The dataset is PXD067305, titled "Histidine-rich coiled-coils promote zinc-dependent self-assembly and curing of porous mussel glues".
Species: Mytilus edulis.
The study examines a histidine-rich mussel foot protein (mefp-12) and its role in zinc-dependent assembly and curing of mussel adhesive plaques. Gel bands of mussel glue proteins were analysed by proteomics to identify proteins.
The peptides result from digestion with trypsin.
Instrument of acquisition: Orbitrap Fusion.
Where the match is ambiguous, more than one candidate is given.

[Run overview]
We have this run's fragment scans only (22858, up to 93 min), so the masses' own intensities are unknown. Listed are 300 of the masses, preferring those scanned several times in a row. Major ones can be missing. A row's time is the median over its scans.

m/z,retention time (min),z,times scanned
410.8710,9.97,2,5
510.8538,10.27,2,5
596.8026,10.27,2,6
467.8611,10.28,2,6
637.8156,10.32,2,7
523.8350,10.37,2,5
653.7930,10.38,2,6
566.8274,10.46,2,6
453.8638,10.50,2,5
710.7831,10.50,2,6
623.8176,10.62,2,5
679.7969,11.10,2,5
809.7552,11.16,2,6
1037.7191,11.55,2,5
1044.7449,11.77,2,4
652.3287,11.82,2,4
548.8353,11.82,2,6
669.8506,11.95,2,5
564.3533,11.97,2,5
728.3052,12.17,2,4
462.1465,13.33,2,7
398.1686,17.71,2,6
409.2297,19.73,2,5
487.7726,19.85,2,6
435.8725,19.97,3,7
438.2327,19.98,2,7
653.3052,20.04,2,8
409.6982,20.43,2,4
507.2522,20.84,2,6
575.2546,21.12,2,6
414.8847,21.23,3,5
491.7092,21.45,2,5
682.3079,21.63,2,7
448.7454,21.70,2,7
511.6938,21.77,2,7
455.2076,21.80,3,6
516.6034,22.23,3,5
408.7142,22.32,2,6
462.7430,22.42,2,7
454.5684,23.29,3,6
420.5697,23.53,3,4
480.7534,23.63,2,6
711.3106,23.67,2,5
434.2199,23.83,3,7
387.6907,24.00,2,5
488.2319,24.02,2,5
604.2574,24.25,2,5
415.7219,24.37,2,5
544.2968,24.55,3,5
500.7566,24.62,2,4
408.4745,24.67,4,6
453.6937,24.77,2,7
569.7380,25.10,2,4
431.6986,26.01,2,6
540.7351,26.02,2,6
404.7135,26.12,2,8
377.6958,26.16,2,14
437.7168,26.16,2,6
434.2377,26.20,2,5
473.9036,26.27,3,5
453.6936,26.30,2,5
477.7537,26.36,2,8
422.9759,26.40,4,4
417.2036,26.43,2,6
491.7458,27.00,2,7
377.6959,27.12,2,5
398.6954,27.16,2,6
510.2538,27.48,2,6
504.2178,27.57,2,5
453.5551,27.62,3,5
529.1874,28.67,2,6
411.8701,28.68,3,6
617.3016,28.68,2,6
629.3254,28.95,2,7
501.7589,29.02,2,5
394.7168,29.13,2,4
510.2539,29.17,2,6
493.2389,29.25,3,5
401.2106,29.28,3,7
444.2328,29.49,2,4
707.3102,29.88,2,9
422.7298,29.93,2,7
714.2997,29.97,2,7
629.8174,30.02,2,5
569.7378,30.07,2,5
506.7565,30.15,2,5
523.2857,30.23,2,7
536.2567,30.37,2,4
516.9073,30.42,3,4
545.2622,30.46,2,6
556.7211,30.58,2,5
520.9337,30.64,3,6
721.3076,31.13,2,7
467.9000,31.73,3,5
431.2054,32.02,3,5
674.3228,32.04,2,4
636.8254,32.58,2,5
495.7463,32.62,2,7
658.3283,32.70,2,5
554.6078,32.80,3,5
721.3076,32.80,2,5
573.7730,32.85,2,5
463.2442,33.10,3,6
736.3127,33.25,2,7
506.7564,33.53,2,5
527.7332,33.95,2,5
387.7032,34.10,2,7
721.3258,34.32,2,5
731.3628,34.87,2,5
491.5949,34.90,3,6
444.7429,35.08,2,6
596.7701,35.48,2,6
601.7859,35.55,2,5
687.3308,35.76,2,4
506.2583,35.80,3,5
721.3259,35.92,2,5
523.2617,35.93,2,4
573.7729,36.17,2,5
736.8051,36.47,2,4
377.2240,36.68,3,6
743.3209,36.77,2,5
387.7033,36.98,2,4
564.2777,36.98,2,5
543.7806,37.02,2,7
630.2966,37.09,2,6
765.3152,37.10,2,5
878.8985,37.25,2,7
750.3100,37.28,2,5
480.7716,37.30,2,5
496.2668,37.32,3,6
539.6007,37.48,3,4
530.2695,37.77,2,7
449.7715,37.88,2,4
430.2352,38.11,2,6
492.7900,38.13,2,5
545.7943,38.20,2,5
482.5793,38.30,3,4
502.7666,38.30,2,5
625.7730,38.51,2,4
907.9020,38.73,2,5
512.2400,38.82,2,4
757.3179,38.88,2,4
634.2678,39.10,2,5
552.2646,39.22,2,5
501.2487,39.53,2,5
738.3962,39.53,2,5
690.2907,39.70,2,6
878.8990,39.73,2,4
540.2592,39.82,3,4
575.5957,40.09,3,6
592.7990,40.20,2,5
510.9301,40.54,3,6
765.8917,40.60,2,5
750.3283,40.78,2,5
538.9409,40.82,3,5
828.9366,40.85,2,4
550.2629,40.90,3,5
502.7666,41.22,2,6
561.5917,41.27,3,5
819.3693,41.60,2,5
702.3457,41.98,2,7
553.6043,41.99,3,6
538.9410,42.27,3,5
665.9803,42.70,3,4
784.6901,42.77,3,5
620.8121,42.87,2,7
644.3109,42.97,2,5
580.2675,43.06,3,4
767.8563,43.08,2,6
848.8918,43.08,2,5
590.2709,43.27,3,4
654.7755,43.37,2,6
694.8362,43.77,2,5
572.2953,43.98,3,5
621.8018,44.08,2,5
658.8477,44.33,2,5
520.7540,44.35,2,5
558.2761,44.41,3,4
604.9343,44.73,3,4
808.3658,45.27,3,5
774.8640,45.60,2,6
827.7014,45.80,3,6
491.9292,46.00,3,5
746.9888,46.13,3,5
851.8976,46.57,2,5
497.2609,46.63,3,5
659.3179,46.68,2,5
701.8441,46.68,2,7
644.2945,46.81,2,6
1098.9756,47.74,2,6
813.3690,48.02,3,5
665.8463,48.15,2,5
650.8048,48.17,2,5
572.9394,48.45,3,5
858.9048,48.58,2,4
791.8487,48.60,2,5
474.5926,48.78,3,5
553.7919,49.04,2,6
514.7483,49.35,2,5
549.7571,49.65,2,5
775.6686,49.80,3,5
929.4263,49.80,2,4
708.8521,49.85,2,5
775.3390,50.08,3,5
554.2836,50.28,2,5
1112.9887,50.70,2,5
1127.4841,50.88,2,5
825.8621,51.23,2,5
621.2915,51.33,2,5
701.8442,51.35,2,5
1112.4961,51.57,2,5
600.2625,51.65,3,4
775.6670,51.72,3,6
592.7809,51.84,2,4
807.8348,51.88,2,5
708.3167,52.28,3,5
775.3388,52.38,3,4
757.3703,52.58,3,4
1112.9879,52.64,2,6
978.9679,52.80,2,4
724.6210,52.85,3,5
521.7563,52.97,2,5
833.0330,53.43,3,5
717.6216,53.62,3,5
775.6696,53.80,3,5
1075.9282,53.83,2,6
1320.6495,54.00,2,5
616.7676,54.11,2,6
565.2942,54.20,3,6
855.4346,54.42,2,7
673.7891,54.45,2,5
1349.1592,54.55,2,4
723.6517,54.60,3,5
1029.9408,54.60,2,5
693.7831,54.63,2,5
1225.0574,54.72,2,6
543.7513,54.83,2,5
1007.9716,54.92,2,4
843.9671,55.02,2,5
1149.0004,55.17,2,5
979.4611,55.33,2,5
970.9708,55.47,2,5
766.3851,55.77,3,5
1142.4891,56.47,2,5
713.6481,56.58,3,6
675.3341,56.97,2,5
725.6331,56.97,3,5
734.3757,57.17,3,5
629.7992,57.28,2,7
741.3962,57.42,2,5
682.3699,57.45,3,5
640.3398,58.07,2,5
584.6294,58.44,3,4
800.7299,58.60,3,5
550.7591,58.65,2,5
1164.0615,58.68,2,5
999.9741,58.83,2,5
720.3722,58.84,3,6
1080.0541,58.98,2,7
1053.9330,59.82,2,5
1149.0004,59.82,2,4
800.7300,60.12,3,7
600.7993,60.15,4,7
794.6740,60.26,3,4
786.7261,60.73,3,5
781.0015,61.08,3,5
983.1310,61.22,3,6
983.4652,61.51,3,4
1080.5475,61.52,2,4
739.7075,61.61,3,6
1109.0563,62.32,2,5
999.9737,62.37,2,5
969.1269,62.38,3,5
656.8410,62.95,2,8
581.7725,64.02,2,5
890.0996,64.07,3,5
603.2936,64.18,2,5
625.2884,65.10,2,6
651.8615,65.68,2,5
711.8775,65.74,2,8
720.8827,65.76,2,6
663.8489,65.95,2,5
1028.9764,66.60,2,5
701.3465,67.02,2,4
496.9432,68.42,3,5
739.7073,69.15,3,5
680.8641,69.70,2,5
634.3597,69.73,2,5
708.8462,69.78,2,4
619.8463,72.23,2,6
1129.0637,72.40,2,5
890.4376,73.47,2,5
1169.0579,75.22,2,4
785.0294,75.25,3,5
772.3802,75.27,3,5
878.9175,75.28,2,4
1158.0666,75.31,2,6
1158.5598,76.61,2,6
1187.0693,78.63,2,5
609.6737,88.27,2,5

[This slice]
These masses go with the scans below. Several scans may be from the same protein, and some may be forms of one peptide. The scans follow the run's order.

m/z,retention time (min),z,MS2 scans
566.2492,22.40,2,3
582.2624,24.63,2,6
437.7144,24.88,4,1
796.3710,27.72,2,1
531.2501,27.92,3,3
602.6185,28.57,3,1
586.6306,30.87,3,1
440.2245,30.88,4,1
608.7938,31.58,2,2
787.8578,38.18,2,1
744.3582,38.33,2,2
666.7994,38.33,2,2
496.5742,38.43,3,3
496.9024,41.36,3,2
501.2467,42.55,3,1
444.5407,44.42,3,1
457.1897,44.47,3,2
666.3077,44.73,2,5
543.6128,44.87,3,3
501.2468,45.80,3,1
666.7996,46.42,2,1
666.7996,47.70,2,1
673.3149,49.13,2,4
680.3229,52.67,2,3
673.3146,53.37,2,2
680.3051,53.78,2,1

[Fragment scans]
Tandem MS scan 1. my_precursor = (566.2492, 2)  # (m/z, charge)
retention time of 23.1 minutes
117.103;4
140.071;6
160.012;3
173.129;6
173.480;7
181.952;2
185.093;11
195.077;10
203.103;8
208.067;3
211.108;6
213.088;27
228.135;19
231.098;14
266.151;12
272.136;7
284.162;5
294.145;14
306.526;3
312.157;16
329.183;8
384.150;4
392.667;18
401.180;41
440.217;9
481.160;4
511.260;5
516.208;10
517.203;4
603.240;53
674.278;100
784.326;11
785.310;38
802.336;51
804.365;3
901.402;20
Sequence: ETVQASDED(-h2o)R
Conf.: 85%
Competing matches: other (prob. 15%)
Source protein: Paramyosin (MEDL_24660, A0A8S3RM96)
Labelled peaks:
203.103 → a2
213.088 → b2-H2O
228.135 → int VQ
231.098 → b2
272.136 → y2
312.157 → b3-H2O
329.183 → int TVQ
384.150 → y3-NH3
392.667 → y7-H2O²⁺
401.180 → y3
440.217 → b4-H2O
516.208 → y4
603.240 → y5
674.278 → y6
784.326 → y7-H2O
785.310 → y7-NH3
802.336 → y7
901.402 → y8

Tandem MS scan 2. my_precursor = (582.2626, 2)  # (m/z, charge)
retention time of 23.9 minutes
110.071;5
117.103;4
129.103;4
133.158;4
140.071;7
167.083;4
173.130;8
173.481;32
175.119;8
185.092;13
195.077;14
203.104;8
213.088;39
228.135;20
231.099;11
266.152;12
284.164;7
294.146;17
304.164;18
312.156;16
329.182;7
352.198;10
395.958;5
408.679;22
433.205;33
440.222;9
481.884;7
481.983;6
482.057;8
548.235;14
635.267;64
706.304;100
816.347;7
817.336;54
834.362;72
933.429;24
Sequence: no reliable match

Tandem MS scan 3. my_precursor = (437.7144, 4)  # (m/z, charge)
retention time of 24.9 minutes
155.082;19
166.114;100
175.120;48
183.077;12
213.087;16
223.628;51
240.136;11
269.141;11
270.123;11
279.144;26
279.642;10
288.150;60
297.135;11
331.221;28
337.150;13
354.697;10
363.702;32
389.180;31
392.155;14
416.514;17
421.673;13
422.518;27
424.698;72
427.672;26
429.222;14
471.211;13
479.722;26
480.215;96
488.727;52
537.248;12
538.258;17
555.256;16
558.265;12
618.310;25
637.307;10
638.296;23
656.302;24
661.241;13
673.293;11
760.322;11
Sequence: QWKETVQASDEDRR
Conf.: 99%
Source protein: Paramyosin (MEDL_24660, A0A8S3RM96)
Labelled peaks:
166.114 → y2²⁺
175.120 → y1
223.628 → y3²⁺
279.144 → y4-H2O²⁺
288.150 → y4²⁺
297.135 → b2-H2O
331.221 → y2
337.150 → y5-NH3²⁺
389.180 → y6²⁺
424.698 → y7²⁺
429.222 → y3-NH3
479.722 → y8-H2O²⁺
480.215 → y8-NH3²⁺
488.727 → y8²⁺
538.258 → y9²⁺
555.256 → b4-NH3
558.265 → y4-NH3
656.302 → b5-NH3
673.293 → y5-NH3
760.322 → y6-NH3

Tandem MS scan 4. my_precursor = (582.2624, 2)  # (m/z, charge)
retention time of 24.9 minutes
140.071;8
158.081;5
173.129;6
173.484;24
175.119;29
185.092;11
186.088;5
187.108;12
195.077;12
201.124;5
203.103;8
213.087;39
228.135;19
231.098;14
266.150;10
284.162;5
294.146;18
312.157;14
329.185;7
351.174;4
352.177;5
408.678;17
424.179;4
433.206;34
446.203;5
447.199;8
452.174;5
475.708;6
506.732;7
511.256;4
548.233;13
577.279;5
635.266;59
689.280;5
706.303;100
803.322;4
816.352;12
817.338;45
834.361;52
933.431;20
Against scan 1, the neutral mass is about 32.03 Da heavier. Recurring here: that scan's b2. Moved by the same mass: scan 1's y3 to 433.206, y4 to 548.233, y5 to 635.266, y6 to 706.303, y7 to 834.361.
Sequence: ETVQASDE(me)DR
Conf.: 75%
Competing matches: ETVQASDED(me)R (prob. 15%)
Source protein: Paramyosin (MEDL_24660, A0A8S3RM96)
Labelled peaks under the best match:
173.129 → int TV-CO
175.119 → y1
201.124 → int TV
203.103 → a2
213.087 → b2-H2O
228.135 → int VQ
231.098 → b2
312.157 → b3-H2O
329.185 → int TVQ
408.678 → y7-H2O²⁺
433.206 → y3
511.256 → b5-H2O
548.233 → y4
635.266 → y5
689.280 → y6-NH3
706.303 → y6
816.352 → y7-H2O
817.338 → y7-NH3
834.361 → y7
933.431 → y8

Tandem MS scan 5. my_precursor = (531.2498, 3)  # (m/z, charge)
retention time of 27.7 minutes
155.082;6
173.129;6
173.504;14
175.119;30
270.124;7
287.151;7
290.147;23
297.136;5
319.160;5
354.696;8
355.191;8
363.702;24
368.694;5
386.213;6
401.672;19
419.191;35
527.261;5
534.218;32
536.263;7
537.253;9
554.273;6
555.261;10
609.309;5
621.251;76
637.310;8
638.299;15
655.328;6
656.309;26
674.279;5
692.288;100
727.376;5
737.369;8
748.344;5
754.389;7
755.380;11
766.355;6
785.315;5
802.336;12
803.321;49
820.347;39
Sequence: QWKETVQASDEDR
Conf.: 99%
Source protein: Paramyosin (MEDL_24660, A0A8S3RM96)
Labelled peaks:
175.119 → y1
287.151 → a2
290.147 → y2
297.136 → b2-H2O
401.672 → y7-H2O²⁺
419.191 → y3
534.218 → y4
554.273 → b4-H2O
555.261 → b4-NH3
621.251 → y5
655.328 → b5-H2O
656.309 → b5-NH3
674.279 → y6-H2O
692.288 → y6
754.389 → b6-H2O
755.380 → b6-NH3
802.336 → y7-H2O
803.321 → y7-NH3
820.347 → y7

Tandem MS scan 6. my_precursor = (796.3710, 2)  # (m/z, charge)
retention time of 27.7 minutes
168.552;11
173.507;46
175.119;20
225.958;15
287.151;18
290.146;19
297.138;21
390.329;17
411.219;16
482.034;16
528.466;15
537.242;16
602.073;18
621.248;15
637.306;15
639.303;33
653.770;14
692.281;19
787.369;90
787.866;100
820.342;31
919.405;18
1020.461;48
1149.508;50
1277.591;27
The same neutral mass as scan 5, at another charge and at about the same time. The peaks in common include that scan's y1, y2, y5, y6 and y7.
Sequence: QWKETVQASDEDR
Conf.: 99%
Source protein: Paramyosin (MEDL_24660, A0A8S3RM96)
Labelled peaks:
175.119 → y1
287.151 → a2
290.146 → y2
297.138 → b2-H2O
621.248 → y5
639.303 → y11²⁺
692.281 → y6
787.369 → prec-H2O²⁺
787.866 → prec-NH3²⁺
820.342 → y7
919.405 → y8
1020.461 → y9
1149.508 → y10
1277.591 → y11

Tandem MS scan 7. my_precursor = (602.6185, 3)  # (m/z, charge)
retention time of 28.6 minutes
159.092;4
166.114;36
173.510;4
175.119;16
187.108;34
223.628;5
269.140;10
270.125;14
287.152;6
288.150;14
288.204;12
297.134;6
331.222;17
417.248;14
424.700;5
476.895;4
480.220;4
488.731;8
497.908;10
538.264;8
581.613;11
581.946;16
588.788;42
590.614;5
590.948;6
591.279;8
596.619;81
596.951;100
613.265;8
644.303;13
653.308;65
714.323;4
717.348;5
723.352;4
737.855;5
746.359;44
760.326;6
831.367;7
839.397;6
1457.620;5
Against scan 3, the neutral mass is about 58.01 Da heavier. Shared peaks include scan 3's y1, y2, y2²⁺, y3²⁺, y4²⁺, y7²⁺, y8²⁺ and y9²⁺.
Sequence: QWK(cm)ETVQASDEDRR
Conf.: 75%
Competing matches: other (prob. 25%)
Source protein: Paramyosin (MEDL_24660, A0A8S3RM96), if the peptide is right
Labelled peaks:
159.092 → imm. W
166.114 → y2²⁺
175.119 → y1
223.628 → y3²⁺
287.152 → a2
288.150 → y4²⁺
297.134 → b2-H2O
331.222 → y2
424.700 → y7²⁺
480.220 → y8-NH3²⁺
488.731 → y8²⁺
497.908 → y12³⁺
538.264 → y9²⁺
588.788 → y10²⁺
596.619 → prec-H2O³⁺
596.951 → prec-NH3³⁺
613.265 → b4-NH3
644.303 → y11-H2O²⁺
653.308 → y11²⁺
746.359 → y12²⁺
760.326 → y6-NH3
831.367 → y7-NH3
839.397 → y13²⁺
1457.620 → b12-H2O

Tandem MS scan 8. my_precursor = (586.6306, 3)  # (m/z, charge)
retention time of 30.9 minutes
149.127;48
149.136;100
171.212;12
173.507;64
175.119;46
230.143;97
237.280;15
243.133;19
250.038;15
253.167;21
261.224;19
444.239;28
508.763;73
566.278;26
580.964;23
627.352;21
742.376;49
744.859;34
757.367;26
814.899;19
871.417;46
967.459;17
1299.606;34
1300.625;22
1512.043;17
Sequence: IRDLEN(deam)ELEADQRR
Conf.: 90%
Source protein: Paramyosin (MEDL_24660, A0A8S3RM96)
Labelled peaks:
175.119 → y1
230.143 → y3²⁺
243.133 → int LE
253.167 → b2-NH3
444.239 → y7²⁺
508.763 → y8²⁺
566.278 → y9²⁺
580.964 → prec-NH3³⁺
627.352 → b5
742.376 → b6
744.859 → y12²⁺
757.367 → y6-NH3
871.417 → b7
1299.606 → b11

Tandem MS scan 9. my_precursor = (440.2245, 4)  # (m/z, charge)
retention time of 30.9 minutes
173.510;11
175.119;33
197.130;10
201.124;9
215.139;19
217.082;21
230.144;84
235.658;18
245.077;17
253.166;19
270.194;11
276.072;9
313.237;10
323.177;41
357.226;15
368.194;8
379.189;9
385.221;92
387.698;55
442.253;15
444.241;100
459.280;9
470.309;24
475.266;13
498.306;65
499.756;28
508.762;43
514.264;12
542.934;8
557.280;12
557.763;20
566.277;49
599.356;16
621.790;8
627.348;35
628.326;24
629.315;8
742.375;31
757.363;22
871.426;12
The same neutral mass as scan 8, at another charge and at about the same time. The peaks in common include that scan's b5, b6, b7, y1, y3²⁺, y7²⁺, y8²⁺ and y9²⁺.
Sequence: IRDLEN(deam)ELEADQRR
Conf.: 99%
Source protein: Paramyosin (MEDL_24660, A0A8S3RM96)
Labelled peaks:
175.119 → y1
217.082 → int EN(deam)-CO
230.144 → y3²⁺
245.077 → int EN(deam)
253.166 → b2-NH3
270.194 → b2
323.177 → y5²⁺
357.226 → a3
368.194 → b3-NH3
379.189 → y6-NH3²⁺
385.221 → b3
387.698 → y6²⁺
442.253 → y3-NH3
444.241 → y7²⁺
459.280 → y3
470.309 → a4
498.306 → b4
499.756 → y8-H2O²⁺
508.762 → y8²⁺
514.264 → int RDLE
557.280 → b9²⁺
557.763 → y9-NH3²⁺
566.277 → y9²⁺
599.356 → a5
621.790 → y10-H2O²⁺
627.348 → b5
628.326 → y5-NH3
742.375 → b6
757.363 → y6-NH3
871.426 → b7

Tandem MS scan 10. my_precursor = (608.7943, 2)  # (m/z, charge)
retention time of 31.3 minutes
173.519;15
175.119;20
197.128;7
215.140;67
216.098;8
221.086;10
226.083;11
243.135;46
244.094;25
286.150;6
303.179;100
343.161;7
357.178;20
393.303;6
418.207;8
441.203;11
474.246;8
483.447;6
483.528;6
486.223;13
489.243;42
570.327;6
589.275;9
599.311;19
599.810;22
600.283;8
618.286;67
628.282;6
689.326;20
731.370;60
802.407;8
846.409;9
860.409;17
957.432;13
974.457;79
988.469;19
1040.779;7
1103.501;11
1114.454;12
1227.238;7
Sequence: LENELEADQR
Conf.: 99%
Source protein: Paramyosin (MEDL_24660, A0A8S3RM96)
Labelled peaks:
175.119 → y1
215.140 → a2
216.098 → int EN-CO
226.083 → int EN-H2O
243.135 → b2
244.094 → int EN
286.150 → y2-NH3
303.179 → y2
357.178 → b3
418.207 → y3
486.223 → b4
489.243 → y4
599.311 → b5
600.283 → prec-NH3²⁺
618.286 → y5
731.370 → y6
860.409 → y7
957.432 → y8-NH3
974.457 → y8
1103.501 → y9

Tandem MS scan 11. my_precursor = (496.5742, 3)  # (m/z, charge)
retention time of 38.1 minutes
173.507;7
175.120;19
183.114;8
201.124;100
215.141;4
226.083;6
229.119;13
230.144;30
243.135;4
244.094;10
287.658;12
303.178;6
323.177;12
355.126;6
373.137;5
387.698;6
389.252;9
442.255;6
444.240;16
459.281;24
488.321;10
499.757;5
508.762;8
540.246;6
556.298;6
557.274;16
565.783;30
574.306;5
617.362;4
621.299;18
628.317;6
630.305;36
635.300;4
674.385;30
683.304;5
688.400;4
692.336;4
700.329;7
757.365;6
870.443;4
Compared with scan 9, the neutral mass is about 270.17 Da lighter. Shared peaks include that scan's y1, y3, y3²⁺, y5²⁺, y6²⁺, y7²⁺ and y8²⁺.
Sequence: DLENELEADQRR
Conf.: 99%
Source protein: Paramyosin (MEDL_24660, A0A8S3RM96)
Labelled peaks:
175.120 → y1
201.124 → a2
215.141 → int LE-CO
226.083 → int EN-H2O
229.119 → b2
230.144 → y3²⁺
243.135 → int LE
244.094 → int EN
287.658 → y4²⁺
323.177 → y5²⁺
355.126 → int ENE-H2O
373.137 → int ENE
387.698 → y6²⁺
442.255 → y3-NH3
444.240 → y7²⁺
459.281 → y3
499.757 → y8-H2O²⁺
508.762 → y8²⁺
556.298 → y4-H2O
565.783 → y9²⁺
574.306 → y4
621.299 → y10-H2O²⁺
628.317 → y5-NH3
630.305 → y10²⁺
757.365 → y6-NH3
870.443 → y7-NH3

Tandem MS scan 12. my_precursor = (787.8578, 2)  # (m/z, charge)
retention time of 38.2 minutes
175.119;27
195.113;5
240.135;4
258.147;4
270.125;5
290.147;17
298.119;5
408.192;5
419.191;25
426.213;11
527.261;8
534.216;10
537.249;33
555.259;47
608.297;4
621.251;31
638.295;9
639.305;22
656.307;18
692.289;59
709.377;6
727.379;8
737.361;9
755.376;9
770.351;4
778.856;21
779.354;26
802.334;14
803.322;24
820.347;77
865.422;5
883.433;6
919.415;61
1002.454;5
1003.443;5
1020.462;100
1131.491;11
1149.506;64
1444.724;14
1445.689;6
Against scan 6, the neutral mass is about 17.03 Da lighter. The peaks in common include scan 6's y2, y5, y6, y7, y8, y9, y10 and y11²⁺.
Sequence: (pyro)-QWKETVQASDEDR
Conf.: 99%
Source protein: Paramyosin (MEDL_24660, A0A8S3RM96)
Labelled peaks:
175.119 → y1
240.135 → int KE-H2O
258.147 → int KE
270.125 → a2
290.147 → y2
298.119 → b2
419.191 → y3
426.213 → b3
527.261 → a4
534.216 → y4
537.249 → b4-H2O
555.259 → b4
621.251 → y5
638.295 → b5-H2O
639.305 → y11²⁺
656.307 → b5
692.289 → y6
727.379 → a6
737.361 → b6-H2O
755.376 → b6
778.856 → prec-H2O²⁺
779.354 → prec-NH3²⁺
802.334 → y7-H2O
803.322 → y7-NH3
820.347 → y7
865.422 → b7-H2O
883.433 → b7
919.415 → y8
1002.454 → y9-H2O
1003.443 → y9-NH3
1020.462 → y9
1131.491 → y10-H2O
1149.506 → y10

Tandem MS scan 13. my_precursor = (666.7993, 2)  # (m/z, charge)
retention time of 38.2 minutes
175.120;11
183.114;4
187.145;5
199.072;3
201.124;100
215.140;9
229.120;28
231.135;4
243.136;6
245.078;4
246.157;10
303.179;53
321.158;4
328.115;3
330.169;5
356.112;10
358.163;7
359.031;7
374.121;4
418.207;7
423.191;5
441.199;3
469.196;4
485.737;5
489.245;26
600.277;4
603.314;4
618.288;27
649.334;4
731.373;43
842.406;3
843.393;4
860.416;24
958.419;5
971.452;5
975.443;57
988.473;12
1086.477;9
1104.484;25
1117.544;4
Relative to scan 10, the neutral mass is about 116.01 Da heavier. The peaks in common include that scan's y1, y2, y3, y4, y5, y6 and y7.
Sequence: DLEN(deam)ELEADQR
Conf.: 99%
Source protein: Paramyosin (MEDL_24660, A0A8S3RM96)
Labelled peaks:
175.120 → y1
201.124 → a2
215.140 → int LE-CO
229.120 → b2
243.136 → int LE
245.078 → int EN(deam)
303.179 → y2
330.169 → a3
356.112 → int EN(deam)E-H2O
358.163 → b3
374.121 → int EN(deam)E
418.207 → y3
489.245 → y4
600.277 → y5-H2O
618.288 → y5
731.373 → y6
842.406 → y7-H2O
843.393 → y7-NH3
860.416 → y7
958.419 → y8-NH3
975.443 → y8
1086.477 → y9-H2O
1104.484 → y9

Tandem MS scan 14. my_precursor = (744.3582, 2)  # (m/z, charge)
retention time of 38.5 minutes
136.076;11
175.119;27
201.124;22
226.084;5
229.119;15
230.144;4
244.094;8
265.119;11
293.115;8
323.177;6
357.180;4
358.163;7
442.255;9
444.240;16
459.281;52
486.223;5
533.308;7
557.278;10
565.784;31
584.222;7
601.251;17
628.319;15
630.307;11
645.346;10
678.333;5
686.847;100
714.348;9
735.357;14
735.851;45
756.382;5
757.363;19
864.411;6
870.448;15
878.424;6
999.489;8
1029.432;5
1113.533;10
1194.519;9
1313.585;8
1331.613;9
The same neutral mass as scan 11, at another charge and at about the same time. Shared peaks include that scan's b2, y1, y3, y7²⁺, y9²⁺ and y10²⁺.
Sequence: DLENELEADQRR
Conf.: 99%
Source protein: Paramyosin (MEDL_24660, A0A8S3RM96)
Labelled peaks:
175.119 → y1
201.124 → a2
226.084 → int EN-H2O
229.119 → b2
244.094 → int EN
357.180 → int LEN
358.163 → b3
442.255 → y3-NH3
444.240 → y7²⁺
459.281 → y3
486.223 → int LENE
557.278 → y4-NH3
565.784 → y9²⁺
584.222 → b5-NH3
601.251 → b5
628.319 → y5-NH3
630.307 → y10²⁺
645.346 → y5
678.333 → y11-NH3²⁺
686.847 → y11²⁺
735.357 → prec-H2O²⁺
735.851 → prec-NH3²⁺
756.382 → y6-H2O
757.363 → y6-NH3
870.448 → y7-NH3
999.489 → y8-NH3
1029.432 → b9
1113.533 → y9-NH3

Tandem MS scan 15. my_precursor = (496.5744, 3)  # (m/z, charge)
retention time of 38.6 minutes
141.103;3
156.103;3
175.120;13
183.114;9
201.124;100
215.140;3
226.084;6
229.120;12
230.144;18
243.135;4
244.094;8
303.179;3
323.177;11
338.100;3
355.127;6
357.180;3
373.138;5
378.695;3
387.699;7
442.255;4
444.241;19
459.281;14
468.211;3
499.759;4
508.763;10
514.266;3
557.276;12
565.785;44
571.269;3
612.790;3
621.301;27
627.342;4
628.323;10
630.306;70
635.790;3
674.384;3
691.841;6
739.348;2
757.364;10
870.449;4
The same neutral mass as scan 14, at another charge and at about the same time. The peaks in common include scan 14's b2, y1, y3, y7²⁺, y9²⁺ and y10²⁺.
Sequence: DLENELEADQRR
Conf.: 99%
Source protein: Paramyosin (MEDL_24660, A0A8S3RM96)
Labelled peaks:
175.120 → y1
201.124 → a2
215.140 → int LE-CO
226.084 → int EN-H2O
229.120 → b2
230.144 → y3²⁺
243.135 → int LE
244.094 → int EN
323.177 → y5²⁺
355.127 → int ENE-H2O
357.180 → int LEN
373.138 → int ENE
378.695 → y6-H2O²⁺
387.699 → y6²⁺
442.255 → y3-NH3
444.241 → y7²⁺
459.281 → y3
499.759 → y8-H2O²⁺
508.763 → y8²⁺
565.785 → y9²⁺
621.301 → y10-H2O²⁺
627.342 → y5-H2O
628.323 → y5-NH3
630.306 → y10²⁺
757.364 → y6-NH3
870.449 → y7-NH3

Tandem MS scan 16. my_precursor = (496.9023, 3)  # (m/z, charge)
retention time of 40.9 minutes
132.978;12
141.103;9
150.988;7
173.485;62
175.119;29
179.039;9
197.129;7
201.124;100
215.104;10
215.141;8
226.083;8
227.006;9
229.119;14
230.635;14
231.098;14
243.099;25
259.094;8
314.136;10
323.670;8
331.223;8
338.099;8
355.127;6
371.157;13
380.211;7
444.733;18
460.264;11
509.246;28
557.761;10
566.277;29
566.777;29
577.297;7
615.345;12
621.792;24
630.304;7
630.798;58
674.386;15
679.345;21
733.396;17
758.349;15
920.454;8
Against scan 14, this peptide measures about 0.98 Da heavier. Shared peaks include scan 14's b2 and y1. Moved by the same mass, divided by the ion's charge: scan 14's y3 to 460.264, y7²⁺ to 444.733, y9²⁺ to 566.277, y10²⁺ to 630.798.
Sequence: DLENELEADQ(deam)RR
Conf.: 99%
Source protein: Paramyosin (MEDL_24660, A0A8S3RM96)
Labelled peaks:
175.119 → y1
201.124 → a2
229.119 → b2
230.635 → y3²⁺
323.670 → y5²⁺
331.223 → y2
444.733 → y7²⁺
460.264 → y3
509.246 → y8²⁺
557.761 → y9-NH3²⁺
566.277 → y9²⁺
566.777 → y9²⁺ 13C
621.792 → y10-H2O²⁺
630.798 → y10²⁺
758.349 → y6-NH3

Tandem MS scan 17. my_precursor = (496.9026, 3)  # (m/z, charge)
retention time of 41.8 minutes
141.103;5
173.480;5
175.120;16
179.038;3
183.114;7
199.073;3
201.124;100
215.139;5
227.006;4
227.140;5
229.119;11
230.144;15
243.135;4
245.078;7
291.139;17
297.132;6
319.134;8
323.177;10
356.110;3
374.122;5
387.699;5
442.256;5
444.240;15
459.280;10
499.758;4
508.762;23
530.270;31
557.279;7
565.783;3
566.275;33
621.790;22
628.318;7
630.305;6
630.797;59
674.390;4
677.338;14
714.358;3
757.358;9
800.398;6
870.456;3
The same precursor as scan 16. A modification may sit on another residue here, which would move the fragments between the two sites. Shared peaks include that scan's b2, y1, y9²⁺ and y10²⁺.
Sequence: DLEN(deam)ELEADQRR
Conf.: 99%
Source protein: Paramyosin (MEDL_24660, A0A8S3RM96)
Labelled peaks:
175.120 → y1
201.124 → a2
215.139 → int LE-CO
229.119 → b2
230.144 → y3²⁺
243.135 → int LE
245.078 → int EN(deam)
323.177 → y5²⁺
356.110 → int EN(deam)E-H2O
374.122 → int EN(deam)E
387.699 → y6²⁺
442.256 → y3-NH3
444.240 → y7²⁺
459.280 → y3
499.758 → y8-H2O²⁺
508.762 → y8²⁺
557.279 → y4-NH3
566.275 → y9²⁺
621.790 → y10-H2O²⁺
628.318 → y5-NH3
630.797 → y10²⁺
757.358 → y6-NH3

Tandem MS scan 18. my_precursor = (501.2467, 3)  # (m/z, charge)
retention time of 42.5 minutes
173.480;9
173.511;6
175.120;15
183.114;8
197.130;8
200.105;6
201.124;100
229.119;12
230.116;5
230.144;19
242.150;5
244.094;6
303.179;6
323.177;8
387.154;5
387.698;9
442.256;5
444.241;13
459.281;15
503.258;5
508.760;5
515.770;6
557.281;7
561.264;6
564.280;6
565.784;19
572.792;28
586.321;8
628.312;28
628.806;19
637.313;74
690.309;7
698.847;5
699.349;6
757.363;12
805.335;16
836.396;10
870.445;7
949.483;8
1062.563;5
Compared with scan 14, this peptide measures about 14.02 Da heavier. Shared peaks include that scan's b2, y1, y3 and y7²⁺. Moved by the same mass, divided by the ion's charge: that scan's y9²⁺ to 572.792, y10²⁺ to 637.313.
Sequence: DLENE(me)LEADQRR
Conf.: 55%
Competing matches: DLE(me)NELEADQRR (prob. 35%)
Source protein: Paramyosin (MEDL_24660, A0A8S3RM96)
Labelled peaks under the best match:
175.120 → y1
201.124 → a2
229.119 → b2
230.144 → y3²⁺
244.094 → int EN
323.177 → y5²⁺
387.154 → int ENE(me)
387.698 → y6²⁺
442.256 → y3-NH3
444.241 → y7²⁺
459.281 → y3
515.770 → y8²⁺
557.281 → y4-NH3
564.280 → y9-NH3²⁺
572.792 → y9²⁺
628.806 → y10-NH3²⁺
637.313 → y10²⁺
757.363 → y6-NH3
870.445 → y7-NH3

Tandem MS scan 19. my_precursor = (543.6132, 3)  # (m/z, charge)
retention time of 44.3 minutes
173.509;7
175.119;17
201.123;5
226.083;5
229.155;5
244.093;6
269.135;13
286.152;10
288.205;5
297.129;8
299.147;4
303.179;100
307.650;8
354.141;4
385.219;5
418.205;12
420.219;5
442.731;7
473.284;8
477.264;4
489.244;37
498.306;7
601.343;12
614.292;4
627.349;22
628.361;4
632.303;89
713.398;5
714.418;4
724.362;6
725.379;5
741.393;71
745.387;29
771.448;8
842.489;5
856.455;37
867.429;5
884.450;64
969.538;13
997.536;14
Against scan 10, the neutral mass is about 412.24 Da heavier. The peaks in common include that scan's y1, y2, y3 and y4.
Sequence: IRDLENE(me)LE(me)ADQR
Conf.: 90%
Source protein: Paramyosin (MEDL_24660, A0A8S3RM96)
Labelled peaks:
175.119 → y1
226.083 → int EN-H2O
244.093 → int EN
286.152 → y2-NH3
303.179 → y2
307.650 → y5-H2O²⁺
385.219 → b3
418.205 → y3
442.731 → b7²⁺
489.244 → y4
498.306 → b4
614.292 → y5-H2O
627.349 → b5
632.303 → y5
713.398 → a6
724.362 → b6-NH3
741.393 → b6
745.387 → y6
856.455 → a7
867.429 → b7-NH3
884.450 → b7
969.538 → a8
997.536 → b8

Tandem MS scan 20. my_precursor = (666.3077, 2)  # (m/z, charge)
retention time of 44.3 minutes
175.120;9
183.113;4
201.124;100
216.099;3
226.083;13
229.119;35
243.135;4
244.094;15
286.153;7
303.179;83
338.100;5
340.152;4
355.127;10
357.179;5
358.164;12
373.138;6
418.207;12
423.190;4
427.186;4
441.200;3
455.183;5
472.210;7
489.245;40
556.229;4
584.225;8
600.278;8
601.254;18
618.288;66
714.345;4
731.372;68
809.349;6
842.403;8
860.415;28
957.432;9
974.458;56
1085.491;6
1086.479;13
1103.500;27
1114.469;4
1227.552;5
Compared with scan 13, this peptide measures about 0.98 Da lighter. The peaks in common include scan 13's b3, y1, y2, y3, y4, y5, y6 and y7. Moved by the same mass: that scan's y8 to 974.458, y9 to 1103.500.
Sequence: DLENELEADQR
Conf.: 99%
Source protein: Paramyosin (MEDL_24660, A0A8S3RM96)
Labelled peaks:
175.120 → y1
201.124 → a2
216.099 → int EN-CO
226.083 → int EN-H2O
229.119 → b2
243.135 → int LE
244.094 → int EN
286.153 → y2-NH3
303.179 → y2
340.152 → b3-H2O
355.127 → int ENE-H2O
357.179 → int LEN
358.164 → b3
373.138 → int ENE
418.207 → y3
455.183 → b4-NH3
472.210 → b4
489.245 → y4
584.225 → b5-NH3
600.278 → y5-H2O
601.254 → b5
618.288 → y5
731.372 → y6
842.403 → y7-H2O
860.415 → y7
957.432 → y8-NH3
974.458 → y8
1085.491 → y9-H2O
1086.479 → y9-NH3
1103.500 → y9

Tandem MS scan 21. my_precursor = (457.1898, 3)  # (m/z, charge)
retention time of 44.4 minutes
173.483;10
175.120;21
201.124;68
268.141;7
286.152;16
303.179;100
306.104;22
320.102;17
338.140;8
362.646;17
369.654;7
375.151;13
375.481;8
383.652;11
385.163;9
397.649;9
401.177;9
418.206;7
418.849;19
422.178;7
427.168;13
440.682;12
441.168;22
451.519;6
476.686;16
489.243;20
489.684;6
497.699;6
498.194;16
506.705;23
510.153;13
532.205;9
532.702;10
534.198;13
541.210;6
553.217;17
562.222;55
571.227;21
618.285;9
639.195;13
Compared with scan 20, the neutral mass is about 37.95 Da heavier. Shared peaks include that scan's y1, y2, y3, y4 and y5. Moved by the same mass: scan 20's b5 to 639.195.
Sequence: DLENELEADQR plus a calcium ion in place of two protons (+37.947 Da), site not determined
Conf.: 90%
Source protein: Paramyosin (MEDL_24660, A0A8S3RM96)
Labelled peaks:
175.120 → y1
201.124 → a2
286.152 → y2-NH3
303.179 → y2
338.140 → y8³⁺
401.177 → y3-NH3
418.206 → y3
418.849 → y10³⁺
440.682 → y7-H2O²⁺
441.168 → y7-NH3²⁺
451.519 → prec-NH3³⁺
489.243 → y4
497.699 → y8-H2O²⁺
498.194 → y8-NH3²⁺
506.705 → y8²⁺
562.222 → y9-H2O²⁺
571.227 → y9²⁺
618.285 → y5
639.195 → b5

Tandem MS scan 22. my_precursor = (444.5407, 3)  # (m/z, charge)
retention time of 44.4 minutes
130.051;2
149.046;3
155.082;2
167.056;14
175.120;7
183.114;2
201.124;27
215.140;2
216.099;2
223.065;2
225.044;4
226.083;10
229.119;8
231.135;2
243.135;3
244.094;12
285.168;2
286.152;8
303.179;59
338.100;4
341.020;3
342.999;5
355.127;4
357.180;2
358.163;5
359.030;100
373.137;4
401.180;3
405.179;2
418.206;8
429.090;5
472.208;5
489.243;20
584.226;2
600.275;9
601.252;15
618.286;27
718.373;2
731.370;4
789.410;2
The same neutral mass as scan 20, in a different charge state and at about the same time. Shared peaks include scan 20's b4, b5, y1, y2, y3, y4, y5 and y6.
Sequence: DLENELEADQR
Conf.: 99%
Source protein: Paramyosin (MEDL_24660, A0A8S3RM96)
Labelled peaks:
175.120 → y1
201.124 → a2
215.140 → int LE-CO
216.099 → int EN-CO
226.083 → int EN-H2O
229.119 → b2
243.135 → int LE
244.094 → int EN
285.168 → y2-H2O
286.152 → y2-NH3
303.179 → y2
355.127 → int ENE-H2O
357.180 → int LEN
358.163 → b3
373.137 → int ENE
401.180 → y3-NH3
418.206 → y3
472.208 → b4
489.243 → y4
584.226 → b5-NH3
600.275 → y5-H2O
601.252 → b5
618.286 → y5
731.370 → y6

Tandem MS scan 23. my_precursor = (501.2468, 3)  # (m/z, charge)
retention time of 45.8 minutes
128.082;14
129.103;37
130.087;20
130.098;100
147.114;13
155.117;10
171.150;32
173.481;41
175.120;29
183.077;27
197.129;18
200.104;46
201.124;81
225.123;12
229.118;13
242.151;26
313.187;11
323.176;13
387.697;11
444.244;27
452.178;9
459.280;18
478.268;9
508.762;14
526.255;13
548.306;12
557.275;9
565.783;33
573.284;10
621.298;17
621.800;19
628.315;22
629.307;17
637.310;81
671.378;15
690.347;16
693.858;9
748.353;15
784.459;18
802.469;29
Compared with scan 14, the neutral mass is about 14.02 Da heavier. Recurring here: scan 14's b2, y1, y3, y7²⁺ and y9²⁺. Shifted by that mass, divided by the ion's charge: scan 14's y10²⁺ to 637.310, y11²⁺ to 693.858.
Sequence: DLE(me)NELEADQRR
Conf.: 90%
Source protein: Paramyosin (MEDL_24660, A0A8S3RM96)
Labelled peaks:
175.120 → y1
201.124 → a2
229.118 → b2
323.176 → y5²⁺
387.697 → y6²⁺
444.244 → y7²⁺
459.280 → y3
508.762 → y8²⁺
557.275 → y4-NH3
565.783 → y9²⁺
628.315 → y5-NH3
637.310 → y10²⁺
693.858 → y11²⁺

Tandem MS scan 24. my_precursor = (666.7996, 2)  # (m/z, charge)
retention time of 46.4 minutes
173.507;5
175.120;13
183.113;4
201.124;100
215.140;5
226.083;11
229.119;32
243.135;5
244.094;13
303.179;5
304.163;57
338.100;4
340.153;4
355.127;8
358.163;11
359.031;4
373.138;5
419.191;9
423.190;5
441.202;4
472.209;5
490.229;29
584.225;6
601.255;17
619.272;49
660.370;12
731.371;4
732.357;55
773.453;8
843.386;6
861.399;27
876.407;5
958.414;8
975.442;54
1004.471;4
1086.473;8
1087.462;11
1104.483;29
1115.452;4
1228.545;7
The same precursor as scan 13, but 8 min later. A modification may sit on another residue here, which would move the fragments between the two sites. The peaks in common include scan 13's b2, b3, y1, y8 and y9.
Sequence: DLENELEADQ(deam)R
Conf.: 99%
Source protein: Paramyosin (MEDL_24660, A0A8S3RM96)
Labelled peaks:
175.120 → y1
201.124 → a2
215.140 → int LE-CO
226.083 → int EN-H2O
229.119 → b2
243.135 → int LE
244.094 → int EN
304.163 → y2
340.153 → b3-H2O
355.127 → int ENE-H2O
358.163 → b3
373.138 → int ENE
419.191 → y3
472.209 → b4
490.229 → y4
584.225 → b5-NH3
601.255 → b5
619.272 → y5
732.357 → y6
843.386 → b7
861.399 → y7
958.414 → y8-NH3
975.442 → y8
1086.473 → y9-H2O
1087.462 → y9-NH3
1104.483 → y9

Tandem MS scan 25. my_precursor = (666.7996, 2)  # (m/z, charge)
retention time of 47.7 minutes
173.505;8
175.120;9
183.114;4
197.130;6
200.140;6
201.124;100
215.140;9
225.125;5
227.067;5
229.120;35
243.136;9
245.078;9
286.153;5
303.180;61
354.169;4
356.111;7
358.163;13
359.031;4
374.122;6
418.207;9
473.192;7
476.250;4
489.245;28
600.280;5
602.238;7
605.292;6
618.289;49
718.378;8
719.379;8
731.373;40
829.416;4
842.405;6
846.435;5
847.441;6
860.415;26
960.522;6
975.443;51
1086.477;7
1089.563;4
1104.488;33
The same precursor as scan 24. A modification may sit on another residue here, which would move the fragments between the two sites. Recurring here: that scan's b2, b3, y1, y8 and y9.
Sequence: DLEN(deam)ELEADQR
Conf.: 99%
Source protein: Paramyosin (MEDL_24660, A0A8S3RM96)
Labelled peaks:
175.120 → y1
201.124 → a2
215.140 → int LE-CO
225.125 → int LE-H2O
227.067 → int EN(deam)-H2O
229.120 → b2
243.136 → int LE
245.078 → int EN(deam)
286.153 → y2-NH3
303.180 → y2
356.111 → int EN(deam)E-H2O
358.163 → b3
374.122 → int EN(deam)E
418.207 → y3
473.192 → b4
489.245 → y4
600.280 → y5-H2O
602.238 → b5
618.289 → y5
731.373 → y6
842.405 → y7-H2O
860.415 → y7
975.443 → y8
1086.477 → y9-H2O
1104.488 → y9

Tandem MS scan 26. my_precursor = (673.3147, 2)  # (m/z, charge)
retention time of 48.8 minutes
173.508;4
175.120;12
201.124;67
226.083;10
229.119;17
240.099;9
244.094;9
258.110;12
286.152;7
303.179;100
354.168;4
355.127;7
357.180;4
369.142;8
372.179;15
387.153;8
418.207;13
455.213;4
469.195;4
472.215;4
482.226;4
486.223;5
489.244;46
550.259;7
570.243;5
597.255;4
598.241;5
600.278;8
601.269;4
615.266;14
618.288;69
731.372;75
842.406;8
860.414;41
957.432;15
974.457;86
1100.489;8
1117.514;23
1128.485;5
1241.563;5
Relative to scan 20, this peptide measures about 14.01 Da heavier. Shared peaks include that scan's y1, y2, y3, y4, y5, y6, y7 and y8. Moved by the same mass: that scan's b3 to 372.179, b4 to 486.223, b5 to 615.266, y9 to 1117.514.
Sequence: DLE(me)NELEADQR
Conf.: 90%
Source protein: Paramyosin (MEDL_24660, A0A8S3RM96)
Labelled peaks:
175.120 → y1
201.124 → a2
226.083 → int NE-H2O
229.119 → b2
240.099 → int E(me)N-H2O
244.094 → int NE
258.110 → int E(me)N
286.152 → y2-NH3
303.179 → y2
354.168 → b3-H2O
357.180 → y6-H2O²⁺
369.142 → int E(me)NE-H2O
372.179 → b3
387.153 → int E(me)NE
418.207 → y3
469.195 → b4-NH3
472.215 → y4-NH3
486.223 → b4
489.244 → y4
550.259 → y9-H2O²⁺
597.255 → b5-H2O
598.241 → b5-NH3
600.278 → y5-H2O
615.266 → b5
618.288 → y5
731.372 → y6
842.406 → y7-H2O
860.414 → y7
957.432 → y8-NH3
974.457 → y8
1100.489 → y9-NH3
1117.514 → y9

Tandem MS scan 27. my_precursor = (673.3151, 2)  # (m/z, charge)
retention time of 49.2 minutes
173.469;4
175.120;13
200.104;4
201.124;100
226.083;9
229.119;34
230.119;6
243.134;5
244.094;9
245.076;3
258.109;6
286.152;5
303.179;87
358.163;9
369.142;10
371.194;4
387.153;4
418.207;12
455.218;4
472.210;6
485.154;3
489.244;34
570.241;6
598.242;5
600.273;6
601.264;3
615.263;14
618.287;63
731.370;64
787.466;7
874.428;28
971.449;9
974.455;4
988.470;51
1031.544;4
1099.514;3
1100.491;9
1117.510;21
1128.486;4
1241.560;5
Same precursor as scan 26 and at about the same time. A modification may sit on another residue here, which would move the fragments between the two sites. Recurring here: scan 26's b5, y1, y2, y3, y4, y5, y6 and y9.
Sequence: DLENE(me)LEADQR
Conf.: 90%
Source protein: Paramyosin (MEDL_24660, A0A8S3RM96)
Labelled peaks:
175.120 → y1
201.124 → a2
226.083 → int EN-H2O
229.119 → b2
243.134 → int LE
244.094 → int EN
258.109 → int NE(me)
286.152 → y2-NH3
303.179 → y2
358.163 → b3
369.142 → int ENE(me)-H2O
371.194 → int NE(me)L
387.153 → int ENE(me)
418.207 → y3
472.210 → b4
489.244 → y4
598.242 → b5-NH3
600.273 → y5-H2O
601.264 → y5-NH3
615.263 → b5
618.287 → y5
731.370 → y6
874.428 → y7
971.449 → y8-NH3
988.470 → y8
1099.514 → y9-H2O
1100.491 → y9-NH3
1117.510 → y9

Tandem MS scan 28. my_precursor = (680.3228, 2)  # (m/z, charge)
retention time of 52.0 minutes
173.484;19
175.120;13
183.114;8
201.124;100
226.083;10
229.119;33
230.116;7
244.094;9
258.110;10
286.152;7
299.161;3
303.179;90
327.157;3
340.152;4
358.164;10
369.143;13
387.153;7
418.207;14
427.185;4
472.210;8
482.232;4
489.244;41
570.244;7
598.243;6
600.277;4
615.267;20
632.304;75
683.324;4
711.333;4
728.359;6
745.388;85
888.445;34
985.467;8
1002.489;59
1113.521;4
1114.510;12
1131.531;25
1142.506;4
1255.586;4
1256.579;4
Relative to scan 27, this peptide measures about 14.02 Da heavier. Recurring here: that scan's b2, b3, b4, b5, y1, y2, y3 and y4. Shifted by that mass: scan 27's y5 to 632.304, y6 to 745.388, y7 to 888.445, y8 to 1002.489, y9 to 1131.531.
Sequence: DLENE(me)LE(me)ADQR
Conf.: 90%
Source protein: Paramyosin (MEDL_24660, A0A8S3RM96)
Labelled peaks:
175.120 → y1
201.124 → a2
226.083 → int EN-H2O
229.119 → b2
230.116 → int NE(me)-CO
244.094 → int EN
258.110 → int NE(me)
286.152 → y2-NH3
303.179 → y2
340.152 → b3-H2O
358.164 → b3
369.143 → int ENE(me)-H2O
387.153 → int ENE(me)
418.207 → y3
472.210 → b4
489.244 → y4
598.243 → b5-NH3
615.267 → b5
632.304 → y5
728.359 → b6
745.388 → y6
888.445 → y7
985.467 → y8-NH3
1002.489 → y8
1113.521 → y9-H2O
1114.510 → y9-NH3
1131.531 → y9

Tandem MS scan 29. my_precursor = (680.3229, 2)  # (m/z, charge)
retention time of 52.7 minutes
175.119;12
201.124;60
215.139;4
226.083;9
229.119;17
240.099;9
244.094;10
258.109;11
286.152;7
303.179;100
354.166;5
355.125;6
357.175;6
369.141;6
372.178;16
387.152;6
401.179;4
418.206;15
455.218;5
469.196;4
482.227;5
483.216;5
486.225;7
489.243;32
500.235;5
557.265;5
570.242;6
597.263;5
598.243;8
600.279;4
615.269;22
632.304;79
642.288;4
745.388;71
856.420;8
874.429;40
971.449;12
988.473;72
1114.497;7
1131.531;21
The same precursor as scan 28. A modification may sit on another residue here, which would move the fragments between the two sites. Shared peaks include scan 28's b5, y1, y2, y3, y4, y5, y6 and y9.
Sequence: DLE(me)NELE(me)ADQR
Conf.: 90%
Source protein: Paramyosin (MEDL_24660, A0A8S3RM96)
Labelled peaks:
175.119 → y1
201.124 → a2
226.083 → int NE-H2O
229.119 → b2
240.099 → int E(me)N-H2O
244.094 → int NE
258.109 → int E(me)N
286.152 → y2-NH3
303.179 → y2
354.166 → b3-H2O
369.141 → int E(me)NE-H2O
372.178 → b3
387.152 → int E(me)NE
401.179 → y3-NH3
418.206 → y3
469.196 → b4-NH3
486.225 → b4
489.243 → y4
500.235 → int LE(me)NE
557.265 → y9-H2O²⁺
598.243 → b5-NH3
615.269 → b5
632.304 → y5
745.388 → y6
856.420 → y7-H2O
874.429 → y7
971.449 → y8-NH3
988.473 → y8
1114.497 → y9-NH3
1131.531 → y9

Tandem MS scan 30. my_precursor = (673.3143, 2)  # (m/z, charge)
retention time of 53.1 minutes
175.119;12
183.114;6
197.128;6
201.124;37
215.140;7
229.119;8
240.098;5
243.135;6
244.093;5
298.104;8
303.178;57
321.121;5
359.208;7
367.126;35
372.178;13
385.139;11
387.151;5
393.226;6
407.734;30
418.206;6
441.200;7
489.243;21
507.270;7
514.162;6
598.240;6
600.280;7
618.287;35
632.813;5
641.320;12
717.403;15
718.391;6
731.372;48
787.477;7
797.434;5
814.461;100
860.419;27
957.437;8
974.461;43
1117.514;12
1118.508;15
Same precursor as scan 26, but 4 min later. The peaks in common include scan 26's y2, y3, y4, y5, y6, y7, y8 and y9.
Sequence: DLE(me)NELEADQR
Conf.: 90%
Source protein: Paramyosin (MEDL_24660, A0A8S3RM96)
Labelled peaks:
175.119 → y1
201.124 → a2
215.140 → int EL-CO
229.119 → b2
243.135 → int EL
244.093 → int NE
303.178 → y2
372.178 → b3
387.151 → int E(me)NE
418.206 → y3
489.243 → y4
598.240 → b5-NH3
600.280 → y5-H2O
618.287 → y5
731.372 → y6
860.419 → y7
957.437 → y8-NH3
974.461 → y8
1117.514 → y9
1118.508 → y9 13C

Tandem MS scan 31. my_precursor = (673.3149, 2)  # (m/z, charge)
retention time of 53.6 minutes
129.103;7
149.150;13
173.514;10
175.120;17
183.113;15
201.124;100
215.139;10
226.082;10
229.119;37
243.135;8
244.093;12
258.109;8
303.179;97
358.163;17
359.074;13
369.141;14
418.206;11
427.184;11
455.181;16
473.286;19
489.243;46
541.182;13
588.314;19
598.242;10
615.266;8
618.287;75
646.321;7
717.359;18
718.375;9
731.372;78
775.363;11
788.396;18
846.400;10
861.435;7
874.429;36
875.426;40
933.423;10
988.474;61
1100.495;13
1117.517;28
Same precursor as scan 26, but 5 min later. A modification may sit on another residue here, which would move the fragments between the two sites. Recurring here: that scan's b5, y1, y2, y3, y4, y5, y6 and y9.
Sequence: DLENE(me)LEADQR
Conf.: 90%
Source protein: Paramyosin (MEDL_24660, A0A8S3RM96)
Labelled peaks:
175.120 → y1
201.124 → a2
215.139 → int LE-CO
226.082 → int EN-H2O
229.119 → b2
243.135 → int LE
244.093 → int EN
258.109 → int NE(me)
303.179 → y2
358.163 → b3
418.206 → y3
455.181 → b4-NH3
489.243 → y4
598.242 → b5-NH3
615.266 → b5
618.287 → y5
731.372 → y6
874.429 → y7
875.426 → y7 13C
988.474 → y8
1100.495 → y9-NH3
1117.517 → y9

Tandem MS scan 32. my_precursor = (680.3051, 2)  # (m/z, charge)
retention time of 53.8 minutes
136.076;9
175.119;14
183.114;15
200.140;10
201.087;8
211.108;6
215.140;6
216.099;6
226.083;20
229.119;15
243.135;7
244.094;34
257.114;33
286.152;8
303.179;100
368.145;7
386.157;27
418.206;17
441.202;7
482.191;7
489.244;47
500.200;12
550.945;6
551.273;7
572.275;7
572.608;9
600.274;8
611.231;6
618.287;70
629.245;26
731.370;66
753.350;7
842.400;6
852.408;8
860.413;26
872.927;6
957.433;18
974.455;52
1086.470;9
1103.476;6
Compared with scan 20, the neutral mass is about 27.99 Da heavier. Shared peaks include scan 20's y1, y2, y3, y4, y5, y6, y7 and y8. Shifted by that mass: scan 20's b2 to 257.114, b3 to 386.157, b4 to 500.200, b5 to 629.245.
Sequence: (fo)-DLENELEADQR
Conf.: 90%
Source protein: Paramyosin (MEDL_24660, A0A8S3RM96)
Labelled peaks:
175.119 → y1
201.087 → int EA
215.140 → int LE-CO
216.099 → int EN-CO
226.083 → int EN-H2O
229.119 → a2
243.135 → int LE
244.094 → int EN
257.114 → b2
286.152 → y2-NH3
303.179 → y2
368.145 → b3-H2O
386.157 → b3
418.206 → y3
482.191 → b4-H2O
489.244 → y4
500.200 → b4
600.274 → y5-H2O
611.231 → b5-H2O
618.287 → y5
629.245 → b5
731.370 → y6
842.400 → y7-H2O
860.413 → y7
957.433 → y8-NH3
974.455 → y8
1086.470 → y9-NH3

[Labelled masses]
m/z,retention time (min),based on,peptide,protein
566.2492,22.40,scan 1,ETVQASDED(-h2o)R,Paramyosin (A0A8S3RM96)
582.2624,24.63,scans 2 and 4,ETVQASDE(me)DR (site uncertain),Paramyosin (A0A8S3RM96)
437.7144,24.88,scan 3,QWKETVQASDEDRR,Paramyosin (A0A8S3RM96)
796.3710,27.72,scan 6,QWKETVQASDEDR,Paramyosin (A0A8S3RM96)
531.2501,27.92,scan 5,QWKETVQASDEDR,Paramyosin (A0A8S3RM96)
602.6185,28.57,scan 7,QWK(cm)ETVQASDEDRR (uncertain),"Paramyosin (A0A8S3RM96), if the peptide is right"
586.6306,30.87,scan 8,IRDLEN(deam)ELEADQRR,Paramyosin (A0A8S3RM96)
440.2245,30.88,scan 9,IRDLEN(deam)ELEADQRR,Paramyosin (A0A8S3RM96)
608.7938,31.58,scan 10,LENELEADQR,Paramyosin (A0A8S3RM96)
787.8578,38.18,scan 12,(pyro)-QWKETVQASDEDR,Paramyosin (A0A8S3RM96)
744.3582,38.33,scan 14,DLENELEADQRR,Paramyosin (A0A8S3RM96)
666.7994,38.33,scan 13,DLEN(deam)ELEADQR,Paramyosin (A0A8S3RM96)
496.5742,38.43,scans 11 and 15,DLENELEADQRR,Paramyosin (A0A8S3RM96)
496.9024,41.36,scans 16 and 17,DLENELEADQ(deam)RR,Paramyosin (A0A8S3RM96)
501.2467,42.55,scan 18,DLENE(me)LEADQRR (site uncertain),Paramyosin (A0A8S3RM96)
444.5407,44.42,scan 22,DLENELEADQR,Paramyosin (A0A8S3RM96)
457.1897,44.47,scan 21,DLENELEADQR with a calcium ion in place of two protons (+37.947 Da) (unlocalised),Paramyosin (A0A8S3RM96)
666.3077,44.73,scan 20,DLENELEADQR,Paramyosin (A0A8S3RM96)
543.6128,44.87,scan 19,IRDLENE(me)LE(me)ADQR,Paramyosin (A0A8S3RM96)
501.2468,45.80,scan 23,DLE(me)NELEADQRR,Paramyosin (A0A8S3RM96)
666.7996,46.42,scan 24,DLENELEADQ(deam)R,Paramyosin (A0A8S3RM96)
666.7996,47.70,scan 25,DLEN(deam)ELEADQR,Paramyosin (A0A8S3RM96)
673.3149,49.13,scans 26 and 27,DLE(me)NELEADQR,Paramyosin (A0A8S3RM96)
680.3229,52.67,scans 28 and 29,DLE(me)NELE(me)ADQR,Paramyosin (A0A8S3RM96)
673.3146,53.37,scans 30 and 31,DLENE(me)LEADQR,Paramyosin (A0A8S3RM96)
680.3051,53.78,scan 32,(fo)-DLENELEADQR,Paramyosin (A0A8S3RM96)

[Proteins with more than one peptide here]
- Scans 1, 3, 4, 5, 6, 8, 9, 10, 11, 12, 13, 14, 15, 16, 17, 18, 19, 20, 21, 22, 23, 24, 25, 26, 27, 28, 29, 30, 31 and 32: 8 peptides of Paramyosin (MEDL_24660, A0A8S3RM96). These scans cover residues 746-759 and 773-786 of its 869 residues. Scan 7 may belong here too.